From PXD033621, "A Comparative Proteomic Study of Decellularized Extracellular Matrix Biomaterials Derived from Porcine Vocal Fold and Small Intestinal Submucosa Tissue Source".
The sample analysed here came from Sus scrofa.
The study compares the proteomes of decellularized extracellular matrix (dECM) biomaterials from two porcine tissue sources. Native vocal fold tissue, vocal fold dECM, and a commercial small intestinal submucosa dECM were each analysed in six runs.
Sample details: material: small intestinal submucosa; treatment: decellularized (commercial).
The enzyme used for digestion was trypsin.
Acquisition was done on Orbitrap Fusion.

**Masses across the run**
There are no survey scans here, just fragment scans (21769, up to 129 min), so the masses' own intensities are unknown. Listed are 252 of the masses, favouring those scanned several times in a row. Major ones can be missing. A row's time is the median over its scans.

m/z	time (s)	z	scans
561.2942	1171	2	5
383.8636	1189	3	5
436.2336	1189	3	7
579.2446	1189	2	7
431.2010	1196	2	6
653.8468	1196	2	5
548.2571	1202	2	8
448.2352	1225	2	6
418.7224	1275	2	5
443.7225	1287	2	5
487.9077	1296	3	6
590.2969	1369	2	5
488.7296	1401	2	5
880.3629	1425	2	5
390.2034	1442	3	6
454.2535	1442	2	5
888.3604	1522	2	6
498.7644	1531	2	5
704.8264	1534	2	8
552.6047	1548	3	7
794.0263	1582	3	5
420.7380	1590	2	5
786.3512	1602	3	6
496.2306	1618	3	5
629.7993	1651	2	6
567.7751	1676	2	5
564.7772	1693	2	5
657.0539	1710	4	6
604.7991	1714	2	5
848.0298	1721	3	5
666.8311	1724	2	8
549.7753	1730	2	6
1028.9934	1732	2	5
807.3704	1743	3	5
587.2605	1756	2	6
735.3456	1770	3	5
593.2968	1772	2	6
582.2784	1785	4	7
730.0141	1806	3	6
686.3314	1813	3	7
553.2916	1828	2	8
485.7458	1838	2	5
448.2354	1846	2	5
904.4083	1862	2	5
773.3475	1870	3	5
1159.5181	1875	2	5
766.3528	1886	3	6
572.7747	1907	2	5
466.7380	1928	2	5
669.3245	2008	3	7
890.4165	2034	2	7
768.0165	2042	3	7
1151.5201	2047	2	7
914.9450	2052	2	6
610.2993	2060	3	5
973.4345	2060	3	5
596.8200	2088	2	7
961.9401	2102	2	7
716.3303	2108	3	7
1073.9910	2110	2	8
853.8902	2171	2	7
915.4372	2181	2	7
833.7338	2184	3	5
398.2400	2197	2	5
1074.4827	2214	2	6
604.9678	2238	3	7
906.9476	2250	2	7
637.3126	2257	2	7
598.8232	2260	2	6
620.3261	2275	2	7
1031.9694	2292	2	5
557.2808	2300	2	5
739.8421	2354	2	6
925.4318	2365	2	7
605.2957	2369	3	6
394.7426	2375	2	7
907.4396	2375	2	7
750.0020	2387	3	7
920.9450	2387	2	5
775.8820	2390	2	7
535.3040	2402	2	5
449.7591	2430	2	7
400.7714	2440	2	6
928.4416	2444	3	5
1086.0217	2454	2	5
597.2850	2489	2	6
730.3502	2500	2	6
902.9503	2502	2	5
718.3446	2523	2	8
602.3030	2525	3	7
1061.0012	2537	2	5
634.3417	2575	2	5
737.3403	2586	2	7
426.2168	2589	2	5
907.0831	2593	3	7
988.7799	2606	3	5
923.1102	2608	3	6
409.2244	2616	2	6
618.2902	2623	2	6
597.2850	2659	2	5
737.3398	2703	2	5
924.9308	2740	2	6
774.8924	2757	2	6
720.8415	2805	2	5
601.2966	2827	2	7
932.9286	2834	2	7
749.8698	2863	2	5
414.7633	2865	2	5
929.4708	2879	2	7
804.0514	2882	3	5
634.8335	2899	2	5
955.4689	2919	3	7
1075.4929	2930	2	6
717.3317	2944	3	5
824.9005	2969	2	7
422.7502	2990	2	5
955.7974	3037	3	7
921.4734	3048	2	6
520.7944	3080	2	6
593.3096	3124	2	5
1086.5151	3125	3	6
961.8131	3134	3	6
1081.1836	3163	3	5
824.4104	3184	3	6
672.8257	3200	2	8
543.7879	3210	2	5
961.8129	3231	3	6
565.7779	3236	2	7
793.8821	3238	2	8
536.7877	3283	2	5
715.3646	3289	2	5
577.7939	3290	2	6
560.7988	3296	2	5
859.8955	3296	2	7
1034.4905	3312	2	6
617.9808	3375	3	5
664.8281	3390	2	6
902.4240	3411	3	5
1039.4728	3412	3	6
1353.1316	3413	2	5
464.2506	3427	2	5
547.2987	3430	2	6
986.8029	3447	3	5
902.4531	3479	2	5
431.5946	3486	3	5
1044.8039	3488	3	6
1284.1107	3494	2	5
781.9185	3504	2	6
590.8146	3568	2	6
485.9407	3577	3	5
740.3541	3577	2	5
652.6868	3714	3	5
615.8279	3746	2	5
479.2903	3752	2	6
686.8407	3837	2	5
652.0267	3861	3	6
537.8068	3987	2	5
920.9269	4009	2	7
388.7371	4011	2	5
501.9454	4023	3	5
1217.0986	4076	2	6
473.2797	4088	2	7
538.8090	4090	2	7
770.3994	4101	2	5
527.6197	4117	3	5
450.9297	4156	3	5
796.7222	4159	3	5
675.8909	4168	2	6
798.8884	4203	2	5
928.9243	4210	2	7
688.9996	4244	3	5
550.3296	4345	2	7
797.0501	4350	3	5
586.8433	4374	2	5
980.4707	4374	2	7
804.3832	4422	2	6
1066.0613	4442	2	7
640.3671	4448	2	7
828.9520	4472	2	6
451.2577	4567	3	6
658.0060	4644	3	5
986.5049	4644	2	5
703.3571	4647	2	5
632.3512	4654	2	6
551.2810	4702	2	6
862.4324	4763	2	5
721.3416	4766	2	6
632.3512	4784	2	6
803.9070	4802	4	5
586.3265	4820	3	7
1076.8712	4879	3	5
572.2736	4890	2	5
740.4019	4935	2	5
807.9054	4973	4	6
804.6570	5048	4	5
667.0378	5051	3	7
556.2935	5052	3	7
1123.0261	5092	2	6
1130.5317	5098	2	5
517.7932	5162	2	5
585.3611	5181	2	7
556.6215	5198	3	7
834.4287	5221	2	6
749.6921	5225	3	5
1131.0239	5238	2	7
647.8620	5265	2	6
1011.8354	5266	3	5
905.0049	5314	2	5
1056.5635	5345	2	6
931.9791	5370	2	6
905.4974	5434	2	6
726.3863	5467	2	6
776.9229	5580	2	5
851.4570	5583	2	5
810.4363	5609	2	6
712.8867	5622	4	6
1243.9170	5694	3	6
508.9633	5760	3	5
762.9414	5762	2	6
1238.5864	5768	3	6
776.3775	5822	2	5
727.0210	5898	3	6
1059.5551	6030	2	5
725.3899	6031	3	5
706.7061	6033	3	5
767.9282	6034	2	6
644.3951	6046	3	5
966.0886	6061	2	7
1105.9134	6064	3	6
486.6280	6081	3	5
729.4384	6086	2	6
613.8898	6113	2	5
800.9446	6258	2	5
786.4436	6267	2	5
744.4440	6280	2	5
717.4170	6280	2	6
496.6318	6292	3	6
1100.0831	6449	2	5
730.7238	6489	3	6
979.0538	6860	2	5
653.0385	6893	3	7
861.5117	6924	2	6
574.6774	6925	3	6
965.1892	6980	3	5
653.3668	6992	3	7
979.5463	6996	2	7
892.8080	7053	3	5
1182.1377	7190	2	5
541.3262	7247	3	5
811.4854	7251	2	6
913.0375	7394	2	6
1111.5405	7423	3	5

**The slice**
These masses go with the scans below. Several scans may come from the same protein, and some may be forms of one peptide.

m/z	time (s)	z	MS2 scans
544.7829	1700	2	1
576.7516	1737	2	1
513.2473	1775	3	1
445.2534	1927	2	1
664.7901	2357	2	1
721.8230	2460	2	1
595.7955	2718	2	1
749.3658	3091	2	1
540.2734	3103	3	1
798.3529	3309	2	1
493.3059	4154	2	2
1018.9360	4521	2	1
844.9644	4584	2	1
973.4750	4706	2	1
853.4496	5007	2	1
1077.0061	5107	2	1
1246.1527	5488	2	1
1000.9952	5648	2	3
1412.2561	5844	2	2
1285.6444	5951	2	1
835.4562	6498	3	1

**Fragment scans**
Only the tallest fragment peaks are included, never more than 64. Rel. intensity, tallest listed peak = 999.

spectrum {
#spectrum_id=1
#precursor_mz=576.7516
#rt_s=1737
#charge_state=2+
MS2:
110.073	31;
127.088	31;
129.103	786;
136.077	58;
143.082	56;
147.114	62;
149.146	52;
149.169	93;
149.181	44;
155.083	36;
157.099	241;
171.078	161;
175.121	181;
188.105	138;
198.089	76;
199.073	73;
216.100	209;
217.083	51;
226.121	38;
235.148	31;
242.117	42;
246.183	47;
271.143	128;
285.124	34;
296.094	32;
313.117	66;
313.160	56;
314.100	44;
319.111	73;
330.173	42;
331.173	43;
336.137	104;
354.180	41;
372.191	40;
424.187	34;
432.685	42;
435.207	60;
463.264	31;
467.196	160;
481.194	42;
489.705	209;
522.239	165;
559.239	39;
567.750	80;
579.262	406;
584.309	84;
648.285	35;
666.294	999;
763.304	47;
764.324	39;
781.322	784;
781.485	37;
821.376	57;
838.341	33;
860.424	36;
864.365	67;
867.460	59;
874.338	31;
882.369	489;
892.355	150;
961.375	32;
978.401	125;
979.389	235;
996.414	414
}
Potential peptides: {"GVNTDSGSVC(cm)R": "very strong, 99%"}
Peak identities:
y6	666.294
a2	129.103
y7	781.322
y8	882.369
y9	996.414
y5	579.262
b2	157.099
y9-NH3	979.389
internal NT	216.100
y9-H2O++	489.705
y1	175.121
y4	522.239
internal NT-CO	188.105
b3	271.143
b10	978.401
y2	336.137
precursor-H2O++	567.750
internal NT-H2O	198.089
y2-NH3	319.111
internal TD-H2O	199.073
y8-H2O	864.365
y3	435.207
internal TD	217.083
y7-H2O	763.304
y8-H2O++	432.685
b4-H2O	354.180
b4	372.191
y6-H2O	648.285

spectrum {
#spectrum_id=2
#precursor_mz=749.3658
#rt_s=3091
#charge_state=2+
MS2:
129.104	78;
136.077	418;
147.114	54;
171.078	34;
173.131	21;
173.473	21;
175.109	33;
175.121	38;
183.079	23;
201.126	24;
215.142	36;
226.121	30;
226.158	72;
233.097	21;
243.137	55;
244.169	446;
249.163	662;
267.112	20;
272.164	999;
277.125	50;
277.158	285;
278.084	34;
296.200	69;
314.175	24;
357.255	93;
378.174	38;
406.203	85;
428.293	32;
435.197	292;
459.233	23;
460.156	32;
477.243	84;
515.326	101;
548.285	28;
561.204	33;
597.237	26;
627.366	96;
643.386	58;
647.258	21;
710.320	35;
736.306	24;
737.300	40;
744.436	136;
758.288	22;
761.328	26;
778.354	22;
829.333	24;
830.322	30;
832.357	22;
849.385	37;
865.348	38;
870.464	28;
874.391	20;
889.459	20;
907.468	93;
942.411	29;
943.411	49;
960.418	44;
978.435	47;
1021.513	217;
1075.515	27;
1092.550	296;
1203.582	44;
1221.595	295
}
Potential peptides: {"YLEANM(diox)TQSALPK": "strong, 90%"}
Peak identities:
internal SAL	272.164
a2	249.163
y2	244.169
immonium Y	136.077
y10	1092.550
y11	1221.595
b2	277.158
y9	1021.513
y7	744.436
y5	515.326
y8	907.468
y3	357.255
b3	406.203
b4	477.243
y1-H2O	129.104
y2-H2O	226.158
y6	643.386
internal LE	243.137
y1	147.114
y11-H2O	1203.582
internal LE-CO	215.142
internal NM(diox)	278.084
y4	428.293
y10-NH3	1075.515
internal LEA	314.175
b6-H2O	736.306
b4-H2O	459.233
y8-H2O	889.459

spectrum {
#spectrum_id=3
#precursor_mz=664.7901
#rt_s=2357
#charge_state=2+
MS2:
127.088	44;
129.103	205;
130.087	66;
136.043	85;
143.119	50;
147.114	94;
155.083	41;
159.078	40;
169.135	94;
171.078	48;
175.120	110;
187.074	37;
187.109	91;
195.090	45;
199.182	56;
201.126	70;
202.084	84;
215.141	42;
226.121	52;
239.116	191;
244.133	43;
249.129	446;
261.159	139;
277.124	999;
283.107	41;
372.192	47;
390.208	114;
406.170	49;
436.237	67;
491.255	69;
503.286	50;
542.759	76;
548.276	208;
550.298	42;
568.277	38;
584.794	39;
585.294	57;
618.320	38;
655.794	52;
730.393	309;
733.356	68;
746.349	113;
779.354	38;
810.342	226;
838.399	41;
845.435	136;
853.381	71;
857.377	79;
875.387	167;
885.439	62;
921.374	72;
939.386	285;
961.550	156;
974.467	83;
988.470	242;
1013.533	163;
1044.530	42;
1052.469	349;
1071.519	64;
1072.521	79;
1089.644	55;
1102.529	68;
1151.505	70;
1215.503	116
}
Potential peptides: {"LM(diox)IEM(ox)DGTENK": "strong, 90%"}
Peak identities:
b2	277.124
a2	249.129
y9	1052.469
b8	939.386
y9-CH4SO	988.470
y7	810.342
y5	548.276
y1-H2O	129.103
y8-CH4SO	875.387
y2	261.159
y10	1215.503
b3	390.208
y1	147.114
b8-H2O	921.374
y10-CH4SO	1151.505
y4	491.255
y1-NH3	130.087
precursor-H2O++	655.794
internal M(diox)IE	406.170
b3-H2O	372.192
y2-NH3	244.133
internal GT	159.078

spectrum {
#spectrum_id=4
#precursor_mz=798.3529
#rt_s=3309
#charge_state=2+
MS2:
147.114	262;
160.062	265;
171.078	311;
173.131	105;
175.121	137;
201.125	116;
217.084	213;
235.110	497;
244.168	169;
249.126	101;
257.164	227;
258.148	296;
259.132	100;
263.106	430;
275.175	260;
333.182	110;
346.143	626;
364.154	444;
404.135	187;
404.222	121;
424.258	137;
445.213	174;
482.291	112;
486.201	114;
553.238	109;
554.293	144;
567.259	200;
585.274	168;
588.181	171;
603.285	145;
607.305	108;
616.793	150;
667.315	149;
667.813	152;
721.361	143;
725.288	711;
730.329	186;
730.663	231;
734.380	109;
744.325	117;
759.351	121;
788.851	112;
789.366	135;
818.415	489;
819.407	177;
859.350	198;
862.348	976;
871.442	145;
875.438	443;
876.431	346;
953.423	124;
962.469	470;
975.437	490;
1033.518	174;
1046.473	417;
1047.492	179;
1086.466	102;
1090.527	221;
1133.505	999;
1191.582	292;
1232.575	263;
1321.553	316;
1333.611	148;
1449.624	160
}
Potential peptides: {"DFTVSALHGDM(diox)DQK": "strong, 90%"}
Peak identities:
y10	1133.505
y7	862.348
y6	725.288
b3-H2O	346.143
a2	235.110
y8	975.437
b3	364.154
b2	263.106
y9	1046.473
b12	1321.553
y2-NH3	258.148
y11	1232.575
y1	147.114
y2	275.175
y2-H2O	257.164
y10++	567.259
b4-H2O	445.213
b13	1449.624
y12++ isotope	667.813
y11++	616.793
y12++	667.315
y12	1333.611
b6-H2O	603.285
b8	871.442
precursor-H2O++	789.366
internal TV	201.125
y4	553.238
b7	734.380
internal TV-CO	173.131
internal FT	249.126

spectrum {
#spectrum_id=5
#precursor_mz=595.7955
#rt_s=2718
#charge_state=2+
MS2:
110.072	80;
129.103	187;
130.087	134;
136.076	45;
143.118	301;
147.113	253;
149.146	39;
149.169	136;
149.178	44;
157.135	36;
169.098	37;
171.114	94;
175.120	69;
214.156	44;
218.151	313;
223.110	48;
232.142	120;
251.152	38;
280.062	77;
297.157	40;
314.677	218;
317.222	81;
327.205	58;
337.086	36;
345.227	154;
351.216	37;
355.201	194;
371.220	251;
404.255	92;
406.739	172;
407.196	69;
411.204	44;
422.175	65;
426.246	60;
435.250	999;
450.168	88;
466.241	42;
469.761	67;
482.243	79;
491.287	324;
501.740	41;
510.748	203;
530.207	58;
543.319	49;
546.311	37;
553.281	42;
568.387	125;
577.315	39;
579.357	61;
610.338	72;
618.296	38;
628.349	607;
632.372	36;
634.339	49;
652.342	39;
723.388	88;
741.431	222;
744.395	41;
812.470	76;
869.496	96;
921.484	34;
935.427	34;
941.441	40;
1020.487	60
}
Potential peptides: {"GLC(triox)GAIHSSVAK": "strong, 90%"}
Peak identities:
y9++	435.250
y6	628.349
y5	491.287
y2	218.151
a2	143.118
y1	147.113
y7++	371.220
y7	741.431
y6++	314.677
y10++	510.748
y1-H2O	129.103
y8++	406.739
y1-NH3	130.087
y9	869.496
b2	171.114
y4	404.255
b5	450.168
y3	317.222
immonium H	110.072
internal C(triox)GA	280.062
y8	812.470
y6-H2O	610.338
a5	422.175
y9-H2O++	426.246
y10	1020.487
internal HSSV	411.204
y10-H2O++	501.740
internal IH	251.152

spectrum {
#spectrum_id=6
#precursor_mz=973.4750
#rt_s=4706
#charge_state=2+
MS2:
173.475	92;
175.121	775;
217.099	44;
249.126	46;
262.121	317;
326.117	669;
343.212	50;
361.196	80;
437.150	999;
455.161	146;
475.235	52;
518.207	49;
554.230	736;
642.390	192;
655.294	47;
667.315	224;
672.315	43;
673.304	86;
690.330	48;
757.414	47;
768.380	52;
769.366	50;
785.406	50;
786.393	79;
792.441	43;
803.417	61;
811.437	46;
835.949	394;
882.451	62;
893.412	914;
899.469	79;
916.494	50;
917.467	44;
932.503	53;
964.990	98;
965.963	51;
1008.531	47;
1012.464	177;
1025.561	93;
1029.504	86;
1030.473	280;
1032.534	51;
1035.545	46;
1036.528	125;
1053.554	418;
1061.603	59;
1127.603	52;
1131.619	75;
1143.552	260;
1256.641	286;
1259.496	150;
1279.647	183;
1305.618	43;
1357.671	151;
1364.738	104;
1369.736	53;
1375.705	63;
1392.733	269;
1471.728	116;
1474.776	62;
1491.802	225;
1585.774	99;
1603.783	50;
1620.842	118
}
Potential peptides: {"FNVNNTILHPEIVEC(triox)R": "strong, 90%"}
Peak identities:
y3-H2O	437.150
y7	893.412
y1	175.121
y4	554.230
y2	326.117
b9	1053.554
b2	262.121
y10	1256.641
y8	1030.473
b12	1392.733
y9	1143.552
b13	1491.802
y5	667.315
b11	1279.647
y8-H2O	1012.464
y11	1357.671
y3	455.161
b9-NH3	1036.528
b14	1620.842
y12	1471.728
a12	1364.738
y13	1585.774
a9	1025.561
b6-NH3	673.304
b3	361.196
b7-NH3	786.393
b8-NH3	899.469
b12-NH3	1375.705
b13-NH3	1474.776
b7	803.417
b4	475.235
b8	916.494
b7-H2O	785.406
b6	690.330
b9-H2O	1035.545
b6-H2O	672.315

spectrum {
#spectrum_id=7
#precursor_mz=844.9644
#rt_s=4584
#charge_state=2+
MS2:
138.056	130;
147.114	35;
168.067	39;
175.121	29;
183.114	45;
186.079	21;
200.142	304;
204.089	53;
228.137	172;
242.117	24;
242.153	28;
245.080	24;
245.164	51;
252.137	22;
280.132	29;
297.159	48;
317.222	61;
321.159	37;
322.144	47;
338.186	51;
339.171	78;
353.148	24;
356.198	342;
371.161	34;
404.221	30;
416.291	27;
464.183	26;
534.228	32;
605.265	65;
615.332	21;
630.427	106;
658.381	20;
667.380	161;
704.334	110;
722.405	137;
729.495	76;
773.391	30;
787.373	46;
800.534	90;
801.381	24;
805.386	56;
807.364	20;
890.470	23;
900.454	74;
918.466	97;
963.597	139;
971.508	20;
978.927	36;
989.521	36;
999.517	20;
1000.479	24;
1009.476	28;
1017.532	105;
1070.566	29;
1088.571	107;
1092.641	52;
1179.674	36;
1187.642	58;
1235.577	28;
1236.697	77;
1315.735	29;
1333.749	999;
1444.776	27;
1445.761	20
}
Potential peptides: {"NLQPGSEYAVTLVAVK": "very strong, 99%"}
Peak identities:
y13	1333.749
b3	356.198
a2	200.142
b2	228.137
y13++	667.380
y9	963.597
y14-H2O++	722.405
y6	630.427
y8	800.534
b3-NH3	339.171
y12	1236.697
y7	729.495
internal PGSEYA	605.265
y3	317.222
y10	1092.641
b3-H2O	338.186
y11	1179.674
y1	147.114
internal PGSE	371.161
internal PGSEY	534.228
y13-H2O	1315.735
internal LQ	242.153
y14-NH3	1444.776
y4	416.291
internal PGS	242.117

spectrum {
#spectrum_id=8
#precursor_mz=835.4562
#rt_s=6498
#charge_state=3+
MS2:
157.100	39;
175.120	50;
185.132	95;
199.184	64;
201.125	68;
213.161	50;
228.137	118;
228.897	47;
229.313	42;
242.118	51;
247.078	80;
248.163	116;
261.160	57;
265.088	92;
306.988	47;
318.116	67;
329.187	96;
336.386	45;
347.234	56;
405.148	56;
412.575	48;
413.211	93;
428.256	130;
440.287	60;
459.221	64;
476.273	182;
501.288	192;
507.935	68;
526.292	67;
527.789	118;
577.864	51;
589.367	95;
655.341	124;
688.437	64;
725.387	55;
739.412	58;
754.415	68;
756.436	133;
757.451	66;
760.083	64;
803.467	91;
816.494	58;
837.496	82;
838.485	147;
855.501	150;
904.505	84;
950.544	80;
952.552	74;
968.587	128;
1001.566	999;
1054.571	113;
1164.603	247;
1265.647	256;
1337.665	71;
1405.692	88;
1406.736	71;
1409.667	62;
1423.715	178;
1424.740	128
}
Potential peptides: {"LNTSIQVVLLSATM(diox)PTDVLEVTK": "strong, 90%"}
Peak identities:
y9	1001.566
y11	1265.647
y10	1164.603
y9++	501.288
y4	476.273
y13	1423.715
b8	855.501
b8-NH3	838.485
b7	756.436
internal SIQV	428.256
b9	968.587
internal PTDVLE	655.341
b2	228.137
y2	248.163
b3	329.187
y5	589.367
internal PTDV	413.211
internal TM(diox)	265.088
y7	803.467
y13-H2O	1405.692
y8	904.505
b8-H2O	837.496
internal TM(diox)-H2O	247.078
internal SI	201.125
internal PTDVL	526.292
y6	688.437
b7-NH3	739.412
y3	347.234
internal VL	213.161

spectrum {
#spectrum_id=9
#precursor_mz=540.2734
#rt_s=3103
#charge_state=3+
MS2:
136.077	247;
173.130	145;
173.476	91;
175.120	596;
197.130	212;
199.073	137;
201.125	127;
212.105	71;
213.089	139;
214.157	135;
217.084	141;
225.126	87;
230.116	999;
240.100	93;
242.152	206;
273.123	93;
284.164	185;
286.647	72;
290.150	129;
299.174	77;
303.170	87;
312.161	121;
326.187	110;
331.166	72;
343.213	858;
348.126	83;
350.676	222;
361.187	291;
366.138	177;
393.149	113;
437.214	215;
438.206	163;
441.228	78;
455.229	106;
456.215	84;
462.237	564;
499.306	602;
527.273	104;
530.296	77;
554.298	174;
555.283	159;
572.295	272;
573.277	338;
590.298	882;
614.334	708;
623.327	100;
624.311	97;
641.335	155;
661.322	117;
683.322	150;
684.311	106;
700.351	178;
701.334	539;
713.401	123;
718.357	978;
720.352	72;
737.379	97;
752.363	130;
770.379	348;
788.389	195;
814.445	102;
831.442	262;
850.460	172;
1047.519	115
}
Potential peptides: {"QLSSGVSEIQQTADR": "very strong, 99%"}
Peak identities:
internal QT	230.116
y6	718.357
y5	590.298
y1	175.120
y4	462.237
y6-NH3	701.334
b8-H2O	770.379
y3	361.187
y7	831.442
y6-H2O++	350.676
b2	242.152
b8	788.389
y6-H2O	700.351
b6-H2O	554.298
b6-NH3	555.283
b7-H2O	641.335
internal LS-CO	173.130
internal SE	217.084
internal SE-H2O	199.073
a2	214.157
y2	290.150
internal LS	201.125
b3-NH3	312.161
y9	1047.519
b5-H2O	455.229
y14-NH3++	737.379
y2-NH3	273.123
b2-NH3	225.126
b5-NH3	456.215
internal SSGV	331.166
y5-H2O++	286.647
internal QT-H2O	212.105

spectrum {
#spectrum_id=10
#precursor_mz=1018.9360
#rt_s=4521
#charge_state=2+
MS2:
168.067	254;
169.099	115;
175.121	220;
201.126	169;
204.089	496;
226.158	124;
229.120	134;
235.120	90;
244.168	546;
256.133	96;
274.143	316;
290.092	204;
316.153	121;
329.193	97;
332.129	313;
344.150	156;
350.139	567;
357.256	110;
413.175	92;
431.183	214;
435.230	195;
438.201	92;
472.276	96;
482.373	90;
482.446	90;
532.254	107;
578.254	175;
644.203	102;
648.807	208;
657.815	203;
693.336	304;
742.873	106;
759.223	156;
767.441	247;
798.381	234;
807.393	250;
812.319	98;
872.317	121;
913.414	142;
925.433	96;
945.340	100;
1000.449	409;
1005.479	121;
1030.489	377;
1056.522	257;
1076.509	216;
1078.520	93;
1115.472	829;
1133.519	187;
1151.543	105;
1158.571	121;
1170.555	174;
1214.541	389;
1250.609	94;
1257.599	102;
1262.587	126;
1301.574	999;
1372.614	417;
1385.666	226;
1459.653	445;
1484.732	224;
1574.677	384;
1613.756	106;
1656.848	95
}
Potential peptides: {"FSDLDSASVDSDM(diox)YDLPK": "strong, 90%"}
Peak identities:
y11	1301.574
y9	1115.472
b3	350.139
y2	244.168
y13	1459.653
y12	1372.614
y8	1000.449
y10	1214.541
y14	1574.677
b3-H2O	332.129
y6	798.381
internal SDLD	431.183
b5	578.254
internal DL-CO	201.126
internal DLD	344.150
y7	913.414
internal DL	229.120
y2-H2O	226.158
internal SDL	316.153
y3	357.256

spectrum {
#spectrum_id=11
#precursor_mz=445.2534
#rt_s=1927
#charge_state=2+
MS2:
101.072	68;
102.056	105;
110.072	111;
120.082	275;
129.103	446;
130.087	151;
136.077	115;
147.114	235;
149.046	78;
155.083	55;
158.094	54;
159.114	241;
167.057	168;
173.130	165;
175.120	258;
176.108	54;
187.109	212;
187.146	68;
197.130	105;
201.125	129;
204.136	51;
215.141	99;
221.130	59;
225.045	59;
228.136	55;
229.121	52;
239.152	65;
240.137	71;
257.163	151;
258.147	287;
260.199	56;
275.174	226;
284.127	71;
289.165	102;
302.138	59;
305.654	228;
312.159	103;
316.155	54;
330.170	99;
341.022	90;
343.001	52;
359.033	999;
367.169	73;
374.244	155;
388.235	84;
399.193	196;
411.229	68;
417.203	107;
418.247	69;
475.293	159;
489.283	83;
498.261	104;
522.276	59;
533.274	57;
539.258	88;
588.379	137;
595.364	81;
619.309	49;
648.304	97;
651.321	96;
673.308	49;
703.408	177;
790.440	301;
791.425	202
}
Potential peptides: {"VSDLTVQK": "very strong, 99%"}
Peak identities:
y1-H2O	129.103
y7	790.440
y2-NH3	258.147
a2	159.114
y1	147.114
y2	275.174
b2	187.109
y6	703.408
y4	475.293
y3	374.244
y1-NH3	130.087
y2-H2O	257.163
y5	588.379
internal SDLT	417.203
b5-H2O	498.261
internal DLT-H2O	312.159
internal DLT	330.170
b3-H2O	284.127
immonium Q	101.072
b3	302.138
internal SDL	316.155

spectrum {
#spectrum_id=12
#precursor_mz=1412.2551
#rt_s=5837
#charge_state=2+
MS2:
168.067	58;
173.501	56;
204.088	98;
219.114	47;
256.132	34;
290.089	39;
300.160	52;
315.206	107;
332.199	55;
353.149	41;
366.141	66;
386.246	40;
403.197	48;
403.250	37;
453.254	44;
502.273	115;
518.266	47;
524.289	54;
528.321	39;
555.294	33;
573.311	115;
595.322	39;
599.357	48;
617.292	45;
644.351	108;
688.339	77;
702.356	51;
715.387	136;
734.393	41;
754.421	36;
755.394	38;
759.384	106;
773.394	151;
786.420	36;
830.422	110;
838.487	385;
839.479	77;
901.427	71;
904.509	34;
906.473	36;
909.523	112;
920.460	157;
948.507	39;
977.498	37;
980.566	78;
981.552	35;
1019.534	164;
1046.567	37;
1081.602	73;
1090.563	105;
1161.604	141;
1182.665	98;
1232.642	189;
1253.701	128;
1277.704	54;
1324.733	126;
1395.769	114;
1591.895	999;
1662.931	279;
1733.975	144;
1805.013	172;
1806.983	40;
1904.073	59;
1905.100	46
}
Potential peptides: {"AFLADPSAFVAAAPVAAATTAAPAAAAAAPAK": "very strong, 99%"}
Peak identities:
y19	1591.895
y10	838.487
y20	1662.931
b13	1232.642
y22	1805.013
b10	1019.534
b9	920.460
b8	773.394
y21	1733.975
b12	1161.604
y15	1253.701
y16	1324.733
internal PSAFVA	573.311
internal PSAFV	502.273
y17	1395.769
y11	909.523
y3	315.206
b11	1090.563
y14	1182.665
y12	980.566
y13	1081.602
y23	1904.073
b3	332.199
internal LAD	300.160
b7	702.356
y7	599.357
b5	518.266
b2	219.114
internal PAAAAA	453.254
y4	386.246
y6	528.321
internal PSA	256.132

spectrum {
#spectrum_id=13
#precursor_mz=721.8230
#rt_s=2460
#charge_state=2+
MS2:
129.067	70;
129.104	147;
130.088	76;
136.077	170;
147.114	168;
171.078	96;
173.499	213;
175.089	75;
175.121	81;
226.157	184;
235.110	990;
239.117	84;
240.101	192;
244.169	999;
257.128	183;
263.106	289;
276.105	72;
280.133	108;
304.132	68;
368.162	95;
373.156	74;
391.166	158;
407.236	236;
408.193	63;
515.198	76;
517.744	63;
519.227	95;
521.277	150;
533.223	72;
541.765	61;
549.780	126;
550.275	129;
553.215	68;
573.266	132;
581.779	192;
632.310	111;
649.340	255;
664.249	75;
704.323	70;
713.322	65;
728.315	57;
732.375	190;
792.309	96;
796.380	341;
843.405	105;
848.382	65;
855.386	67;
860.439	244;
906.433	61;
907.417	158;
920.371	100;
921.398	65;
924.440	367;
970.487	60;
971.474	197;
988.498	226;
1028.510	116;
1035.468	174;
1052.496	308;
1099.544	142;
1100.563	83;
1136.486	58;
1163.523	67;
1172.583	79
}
Potential peptides: {"DFQQQM(ox)QNYPK": "very strong, 99%"}
Peak identities:
y2	244.169
a2	235.110
y7	924.440
y6	796.380
y8	1052.496
b2	263.106
y5	649.340
y7-CH4SO	860.439
y3	407.236
y8-CH4SO	988.498
y6-CH4SO	732.375
y2-H2O	226.157
internal QQ	257.128
y8-NH3	1035.468
immonium Y	136.077
y1	147.114
y7-NH3	907.417
b3	391.166
y4	521.277
y1-H2O	129.104
y5-NH3	632.310
b4	519.227
y1-NH3	130.088
b3-H2O	373.156
internal QM(ox)	276.105
internal M(ox)QNY	553.215
y9-NH3	1163.523
precursor-NH3++	713.322

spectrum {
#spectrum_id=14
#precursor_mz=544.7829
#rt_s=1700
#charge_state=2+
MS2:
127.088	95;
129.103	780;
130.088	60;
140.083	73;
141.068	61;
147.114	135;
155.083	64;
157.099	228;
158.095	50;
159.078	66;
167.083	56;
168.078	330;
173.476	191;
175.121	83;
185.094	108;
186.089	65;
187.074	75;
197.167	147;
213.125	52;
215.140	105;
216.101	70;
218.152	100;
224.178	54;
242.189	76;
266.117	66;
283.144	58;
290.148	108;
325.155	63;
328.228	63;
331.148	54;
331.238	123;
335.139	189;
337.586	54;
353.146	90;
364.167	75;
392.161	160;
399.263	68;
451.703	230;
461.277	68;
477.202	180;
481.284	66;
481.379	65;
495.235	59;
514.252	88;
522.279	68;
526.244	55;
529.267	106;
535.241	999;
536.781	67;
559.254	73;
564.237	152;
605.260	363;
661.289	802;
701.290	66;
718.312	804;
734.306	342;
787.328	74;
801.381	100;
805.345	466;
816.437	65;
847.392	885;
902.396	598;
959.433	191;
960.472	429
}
Potential peptides: {"KLLEGEEN(deam)R": "very strong, 98%"}
Peak identities:
y7	847.392
y8	960.472
y5	605.260
y6	734.306
y2	290.148
y1	175.121
b2	242.189
b2-H2O	224.178
y1-NH3	158.095

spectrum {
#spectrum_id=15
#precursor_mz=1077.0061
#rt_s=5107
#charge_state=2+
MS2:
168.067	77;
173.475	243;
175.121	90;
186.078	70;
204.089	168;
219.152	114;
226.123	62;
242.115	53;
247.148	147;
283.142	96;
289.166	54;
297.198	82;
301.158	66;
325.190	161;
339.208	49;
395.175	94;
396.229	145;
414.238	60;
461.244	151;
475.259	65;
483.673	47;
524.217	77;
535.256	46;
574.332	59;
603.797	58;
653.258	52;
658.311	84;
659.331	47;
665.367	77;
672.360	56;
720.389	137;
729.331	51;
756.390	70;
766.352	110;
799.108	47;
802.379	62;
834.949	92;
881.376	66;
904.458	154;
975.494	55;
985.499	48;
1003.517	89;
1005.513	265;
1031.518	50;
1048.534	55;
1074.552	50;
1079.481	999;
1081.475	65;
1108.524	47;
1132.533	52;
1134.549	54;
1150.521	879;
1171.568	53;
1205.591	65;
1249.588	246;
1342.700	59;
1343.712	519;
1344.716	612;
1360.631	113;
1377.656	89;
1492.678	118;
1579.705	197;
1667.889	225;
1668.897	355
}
Potential peptides: {"FVVDLSDQVAPTDIEEGM(diox)R": "strong, 90%"}
Peak identities:
y9	1079.481
y10	1150.521
y11	1249.588
y14	1579.705
b8	904.458
b4	461.244
b2	247.148
internal QVAP	396.229
y13	1492.678
a2	219.152
y12-NH3	1360.631
y6	766.352
y3	395.175
y1	175.121
y12	1377.656
b9	1003.517
y4	524.217
y7	881.376
b5	574.332
y5	653.258
b10	1074.552
b9-H2O	985.499

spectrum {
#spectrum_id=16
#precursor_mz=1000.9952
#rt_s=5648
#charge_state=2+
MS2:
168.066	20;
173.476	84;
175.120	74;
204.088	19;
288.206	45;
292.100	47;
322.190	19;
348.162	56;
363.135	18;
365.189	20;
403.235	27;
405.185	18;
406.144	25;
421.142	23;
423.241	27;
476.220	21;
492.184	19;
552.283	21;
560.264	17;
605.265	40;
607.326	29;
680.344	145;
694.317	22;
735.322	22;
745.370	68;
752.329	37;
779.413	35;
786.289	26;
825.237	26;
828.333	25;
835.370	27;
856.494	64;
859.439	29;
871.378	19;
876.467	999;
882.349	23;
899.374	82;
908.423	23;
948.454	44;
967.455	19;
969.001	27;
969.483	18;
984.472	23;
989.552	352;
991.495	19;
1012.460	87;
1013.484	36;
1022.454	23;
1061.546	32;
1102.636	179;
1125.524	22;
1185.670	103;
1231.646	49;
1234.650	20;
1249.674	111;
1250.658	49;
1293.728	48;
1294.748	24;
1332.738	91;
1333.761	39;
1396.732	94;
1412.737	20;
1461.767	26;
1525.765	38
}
Potential peptides: {"LAM(diox)QEFM(ox)ILPVGAETFR": "strong, 90%"}
Peak identities:
y8	876.467
y9	989.552
y10	1102.636
y6	680.344
y11	1249.674
y11-CH4SO	1185.670
y12	1396.732
y12-CH4SO	1332.738
b8	1012.460
b7	899.374
y1	175.120
b3	348.162
y11-H2O	1231.646
internal M(diox)Q	292.100
b8-CH4SO	948.454
b5	605.265
b6	752.329
y7	779.413
b9-CH4SO	1061.546
y8-NH3	859.439
b7-CH4SO	835.370
precursor-CH4SO++	969.001
y3	423.241
internal M(diox)QE	421.142
b7-NH3	882.349
b4	476.220
y4	552.283
a7	871.378
internal AM(diox)QE	492.184
y2	322.190
internal AM(diox)Q	363.135

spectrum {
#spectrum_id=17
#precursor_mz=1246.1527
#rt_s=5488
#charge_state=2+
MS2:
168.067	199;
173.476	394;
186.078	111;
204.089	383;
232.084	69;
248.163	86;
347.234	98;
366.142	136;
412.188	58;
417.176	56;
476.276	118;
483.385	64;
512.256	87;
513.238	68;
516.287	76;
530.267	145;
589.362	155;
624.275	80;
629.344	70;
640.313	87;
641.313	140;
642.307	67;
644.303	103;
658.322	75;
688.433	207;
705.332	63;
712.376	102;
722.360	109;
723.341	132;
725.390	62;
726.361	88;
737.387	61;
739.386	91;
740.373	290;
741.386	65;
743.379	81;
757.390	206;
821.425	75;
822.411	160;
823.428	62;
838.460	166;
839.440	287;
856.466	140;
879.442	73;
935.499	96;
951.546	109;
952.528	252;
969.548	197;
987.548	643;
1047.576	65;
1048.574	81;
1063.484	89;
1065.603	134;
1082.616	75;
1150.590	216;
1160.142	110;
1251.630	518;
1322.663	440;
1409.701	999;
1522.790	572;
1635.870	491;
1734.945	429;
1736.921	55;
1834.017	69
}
Potential peptides: {"LNSNTQVVLLSATM(diox)PSDVLEVTK": "strong, 90%"}
Peak identities:
y13	1409.701
y9	987.548
y14	1522.790
y11	1251.630
y15	1635.870
y12	1322.663
y16	1734.945
b7-NH3	740.373
b8-NH3	839.440
b9-NH3	952.528
y10	1150.590
y6	688.433
b7	757.390
b9	969.548
b8-H2O	838.460
y5	589.362
b5	530.267
b8	856.466
b10-NH3	1065.603
y4	476.276
b9-H2O	951.546
y3	347.234
b7-H2O	739.386
b6-H2O	640.313
b5-H2O	512.256
y2	248.163
b6	658.322
y17	1834.017
b5-NH3	513.238
b4-NH3	412.188
internal NSNT	417.176

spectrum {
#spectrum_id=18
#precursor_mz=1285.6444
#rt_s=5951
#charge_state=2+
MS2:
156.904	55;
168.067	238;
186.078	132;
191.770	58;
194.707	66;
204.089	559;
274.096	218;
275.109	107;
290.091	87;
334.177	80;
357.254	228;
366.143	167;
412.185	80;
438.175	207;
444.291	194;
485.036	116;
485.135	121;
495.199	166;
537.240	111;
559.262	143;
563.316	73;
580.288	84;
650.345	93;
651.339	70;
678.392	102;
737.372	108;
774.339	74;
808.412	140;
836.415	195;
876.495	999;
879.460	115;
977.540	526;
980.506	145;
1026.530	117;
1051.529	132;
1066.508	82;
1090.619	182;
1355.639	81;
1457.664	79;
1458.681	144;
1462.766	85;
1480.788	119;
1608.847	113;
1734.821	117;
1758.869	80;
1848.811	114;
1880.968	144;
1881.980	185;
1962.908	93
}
Potential peptides: {"ESVNFLGSQQNM(diox)LLTPTSFSPLK": "weak, 40%"}
Peak identities:
y8	876.495
y9	977.540
y3	357.254
y4	444.291
y17 isotope	1881.980
y10	1090.619
y17	1880.968
b5-H2O	559.262
y13	1480.788
y14	1608.847
y6	678.392
y13-H2O	1462.766
b4-H2O	412.185

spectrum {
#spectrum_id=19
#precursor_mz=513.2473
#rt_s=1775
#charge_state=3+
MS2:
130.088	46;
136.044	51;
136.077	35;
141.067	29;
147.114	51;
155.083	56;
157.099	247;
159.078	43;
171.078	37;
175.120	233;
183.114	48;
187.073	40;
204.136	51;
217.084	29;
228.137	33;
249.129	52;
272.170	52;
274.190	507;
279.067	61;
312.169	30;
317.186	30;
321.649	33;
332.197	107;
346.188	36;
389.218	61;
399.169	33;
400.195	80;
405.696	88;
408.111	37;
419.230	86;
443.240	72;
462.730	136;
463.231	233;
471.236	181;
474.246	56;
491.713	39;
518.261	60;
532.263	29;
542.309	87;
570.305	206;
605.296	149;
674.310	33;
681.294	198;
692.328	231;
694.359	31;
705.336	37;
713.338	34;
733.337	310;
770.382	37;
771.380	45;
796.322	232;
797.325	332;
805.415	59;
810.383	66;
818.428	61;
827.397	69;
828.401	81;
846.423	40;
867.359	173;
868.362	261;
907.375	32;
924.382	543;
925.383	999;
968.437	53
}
Potential peptides: {"RDQAVM(diox)ISGESGAGK": "strong, 90%"}
Peak identities:
b6	733.337
y8	692.328
b5	570.305
b4	471.236
y7	605.296
y4	332.197
a5	542.309
y5	419.230
b3	400.195
a4	443.240
a7	818.428
y9	805.415
y10	968.437
y1	147.114
y2	204.136
y1-NH3	130.088
b7	846.423

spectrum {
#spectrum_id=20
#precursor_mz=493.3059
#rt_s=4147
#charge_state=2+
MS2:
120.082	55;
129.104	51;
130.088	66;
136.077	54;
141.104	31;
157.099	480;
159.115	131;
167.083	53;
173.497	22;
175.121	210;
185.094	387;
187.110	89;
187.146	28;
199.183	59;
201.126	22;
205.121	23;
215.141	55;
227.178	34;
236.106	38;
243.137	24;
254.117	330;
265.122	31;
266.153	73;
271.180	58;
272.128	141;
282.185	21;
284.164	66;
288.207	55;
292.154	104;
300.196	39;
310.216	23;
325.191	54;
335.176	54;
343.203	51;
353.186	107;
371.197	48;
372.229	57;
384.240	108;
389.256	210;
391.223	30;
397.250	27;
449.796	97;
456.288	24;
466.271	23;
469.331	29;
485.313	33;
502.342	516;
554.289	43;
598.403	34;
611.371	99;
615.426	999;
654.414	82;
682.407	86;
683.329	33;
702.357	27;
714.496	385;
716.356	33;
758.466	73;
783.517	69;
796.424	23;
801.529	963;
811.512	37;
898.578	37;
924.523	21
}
Potential peptides: {"SPSVLLTLR": "very strong, 99%"}
Peak identities:
y5	615.426
y7	801.529
y4	502.342
a2	157.099
b2	185.094
y6	714.496
b3-H2O	254.117
y1	175.121
y3	389.256
b3	272.128
internal SV-CO	159.115
b4-H2O	353.186
y8++	449.796
internal SV	187.110
internal PSV-H2O	266.153
y7-H2O	783.517
internal PSV	284.164
internal LL-CO	199.183
y2-NH3	271.180
y3-NH3	372.229
internal LT	215.141
y2	288.207
b2-H2O	167.083
a4	343.203
b4	371.197
internal SVL	300.196
y8	898.578
y5-NH3	598.403
internal LL	227.178
y4-NH3	485.313
internal LT-CO	187.146
internal PSVL	397.250
b5-H2O	466.271
internal SVL-H2O	282.185

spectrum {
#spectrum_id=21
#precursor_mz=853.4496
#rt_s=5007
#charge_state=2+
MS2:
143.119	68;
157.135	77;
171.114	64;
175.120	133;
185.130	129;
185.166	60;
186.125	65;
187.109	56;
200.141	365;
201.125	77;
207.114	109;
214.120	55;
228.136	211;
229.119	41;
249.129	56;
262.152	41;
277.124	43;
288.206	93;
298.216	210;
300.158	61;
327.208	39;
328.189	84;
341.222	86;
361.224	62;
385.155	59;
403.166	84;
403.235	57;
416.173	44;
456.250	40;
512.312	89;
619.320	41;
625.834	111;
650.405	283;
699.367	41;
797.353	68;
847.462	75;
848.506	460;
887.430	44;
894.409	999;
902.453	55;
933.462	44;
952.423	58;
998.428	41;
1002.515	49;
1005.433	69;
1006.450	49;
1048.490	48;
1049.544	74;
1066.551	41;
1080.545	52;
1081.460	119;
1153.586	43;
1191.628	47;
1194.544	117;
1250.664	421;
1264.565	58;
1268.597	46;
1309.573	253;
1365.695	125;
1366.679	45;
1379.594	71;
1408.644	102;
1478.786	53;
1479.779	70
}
Potential peptides: {"NILDPSW(diox)PTPPPALR": "strong, 90%"}
Peak identities:
y8	848.506
y11	1250.664
a2	200.141
y6	650.405
b2	228.136
y1	175.120
y12	1365.695
y11++	625.834
y2	288.206
b3	341.222
internal PSW(diox)	403.166
y9-NH3	1049.544
y13 isotope	1479.779
internal PSW(diox)-H2O	385.155
y13	1478.786
b4	456.250

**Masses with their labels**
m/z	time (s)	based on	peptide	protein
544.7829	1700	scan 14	KLLEGEEN(deam)R	Glial fibrillary acidic protein (A0A8D0NNR1)
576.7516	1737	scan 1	GVNTDSGSVC(cm)R	PEPD
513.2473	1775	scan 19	RDQAVM(diox)ISGESGAGK	MYO1C
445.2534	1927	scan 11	VSDLTVQK	Aspartate--tRNA ligase, cytoplasmic (F1S0D9)
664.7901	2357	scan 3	LM(diox)IEM(ox)DGTENK	phosphopyruvate hydratase (A0A4X1W2Q8)
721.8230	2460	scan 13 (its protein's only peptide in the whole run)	DFQQQM(ox)QNYPK	CD63 (rests on one peptide)
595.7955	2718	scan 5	GLC(triox)GAIHSSVAK	ATP5F1C
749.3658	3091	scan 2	YLEANM(diox)TQSALPK	OLA1
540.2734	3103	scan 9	QLSSGVSEIQQTADR	HSPB1
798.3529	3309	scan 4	DFTVSALHGDM(diox)DQK	RNA helicase (A0A8D1XGK8)
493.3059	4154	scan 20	SPSVLLTLR	PEPD
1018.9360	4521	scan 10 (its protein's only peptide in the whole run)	FSDLDSASVDSDM(diox)YDLPK	LEM domain-containing protein (A0A8D0N109) (rests on one peptide)
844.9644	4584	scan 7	NLQPGSEYAVTLVAVK	Fibronectin (A0A8D1YVG8)
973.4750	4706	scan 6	FNVNNTILHPEIVEC(triox)R	PEPD
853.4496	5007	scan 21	NILDPSW(diox)PTPPPALR	MYO1C
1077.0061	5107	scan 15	FVVDLSDQVAPTDIEEGM(diox)R	PSMC2
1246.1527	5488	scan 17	LNSNTQVVLLSATM(diox)PSDVLEVTK	a variant or close relative of RNA helicase (A0A8D1XGK8)
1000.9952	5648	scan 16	LAM(diox)QEFM(ox)ILPVGAETFR	phosphopyruvate hydratase (A0A4X1W2Q8)
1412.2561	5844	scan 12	AFLADPSAFVAAAPVAAATTAAPAAAAAAPAK	RPLP0
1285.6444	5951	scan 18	ESVNFLGSQQNM(diox)LLTPTSFSPLK (only a guess)	NIPSNAP domain-containing protein (A0A4X1VE49), if the peptide is right
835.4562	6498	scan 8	LNTSIQVVLLSATM(diox)PTDVLEVTK	RNA helicase (A0A8D1XGK8)

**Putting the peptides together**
- Scans 1, 6 and 20: 3 peptides of Xaa-Pro dipeptidase (PEPD, A0A8D0NEP1). These scans cover residues 140-159 and 169-184 of its 542 residues.
- Scans 3 and 16: 2 peptides of phosphopyruvate hydratase (A0A4X1W2Q8). These scans cover residues 248-258 and 318-334 of its 589 residues.
- Scans 4, 8 and 17: 3 peptides of RNA helicase (A0A8D1XGK8) or of its close relatives.
- Scans 19 and 21: 2 peptides of Unconventional myosin-Ic (MYO1C, A0A8D0UZV8). These scans cover residues 132-146 and 827-841 of its 1067 residues.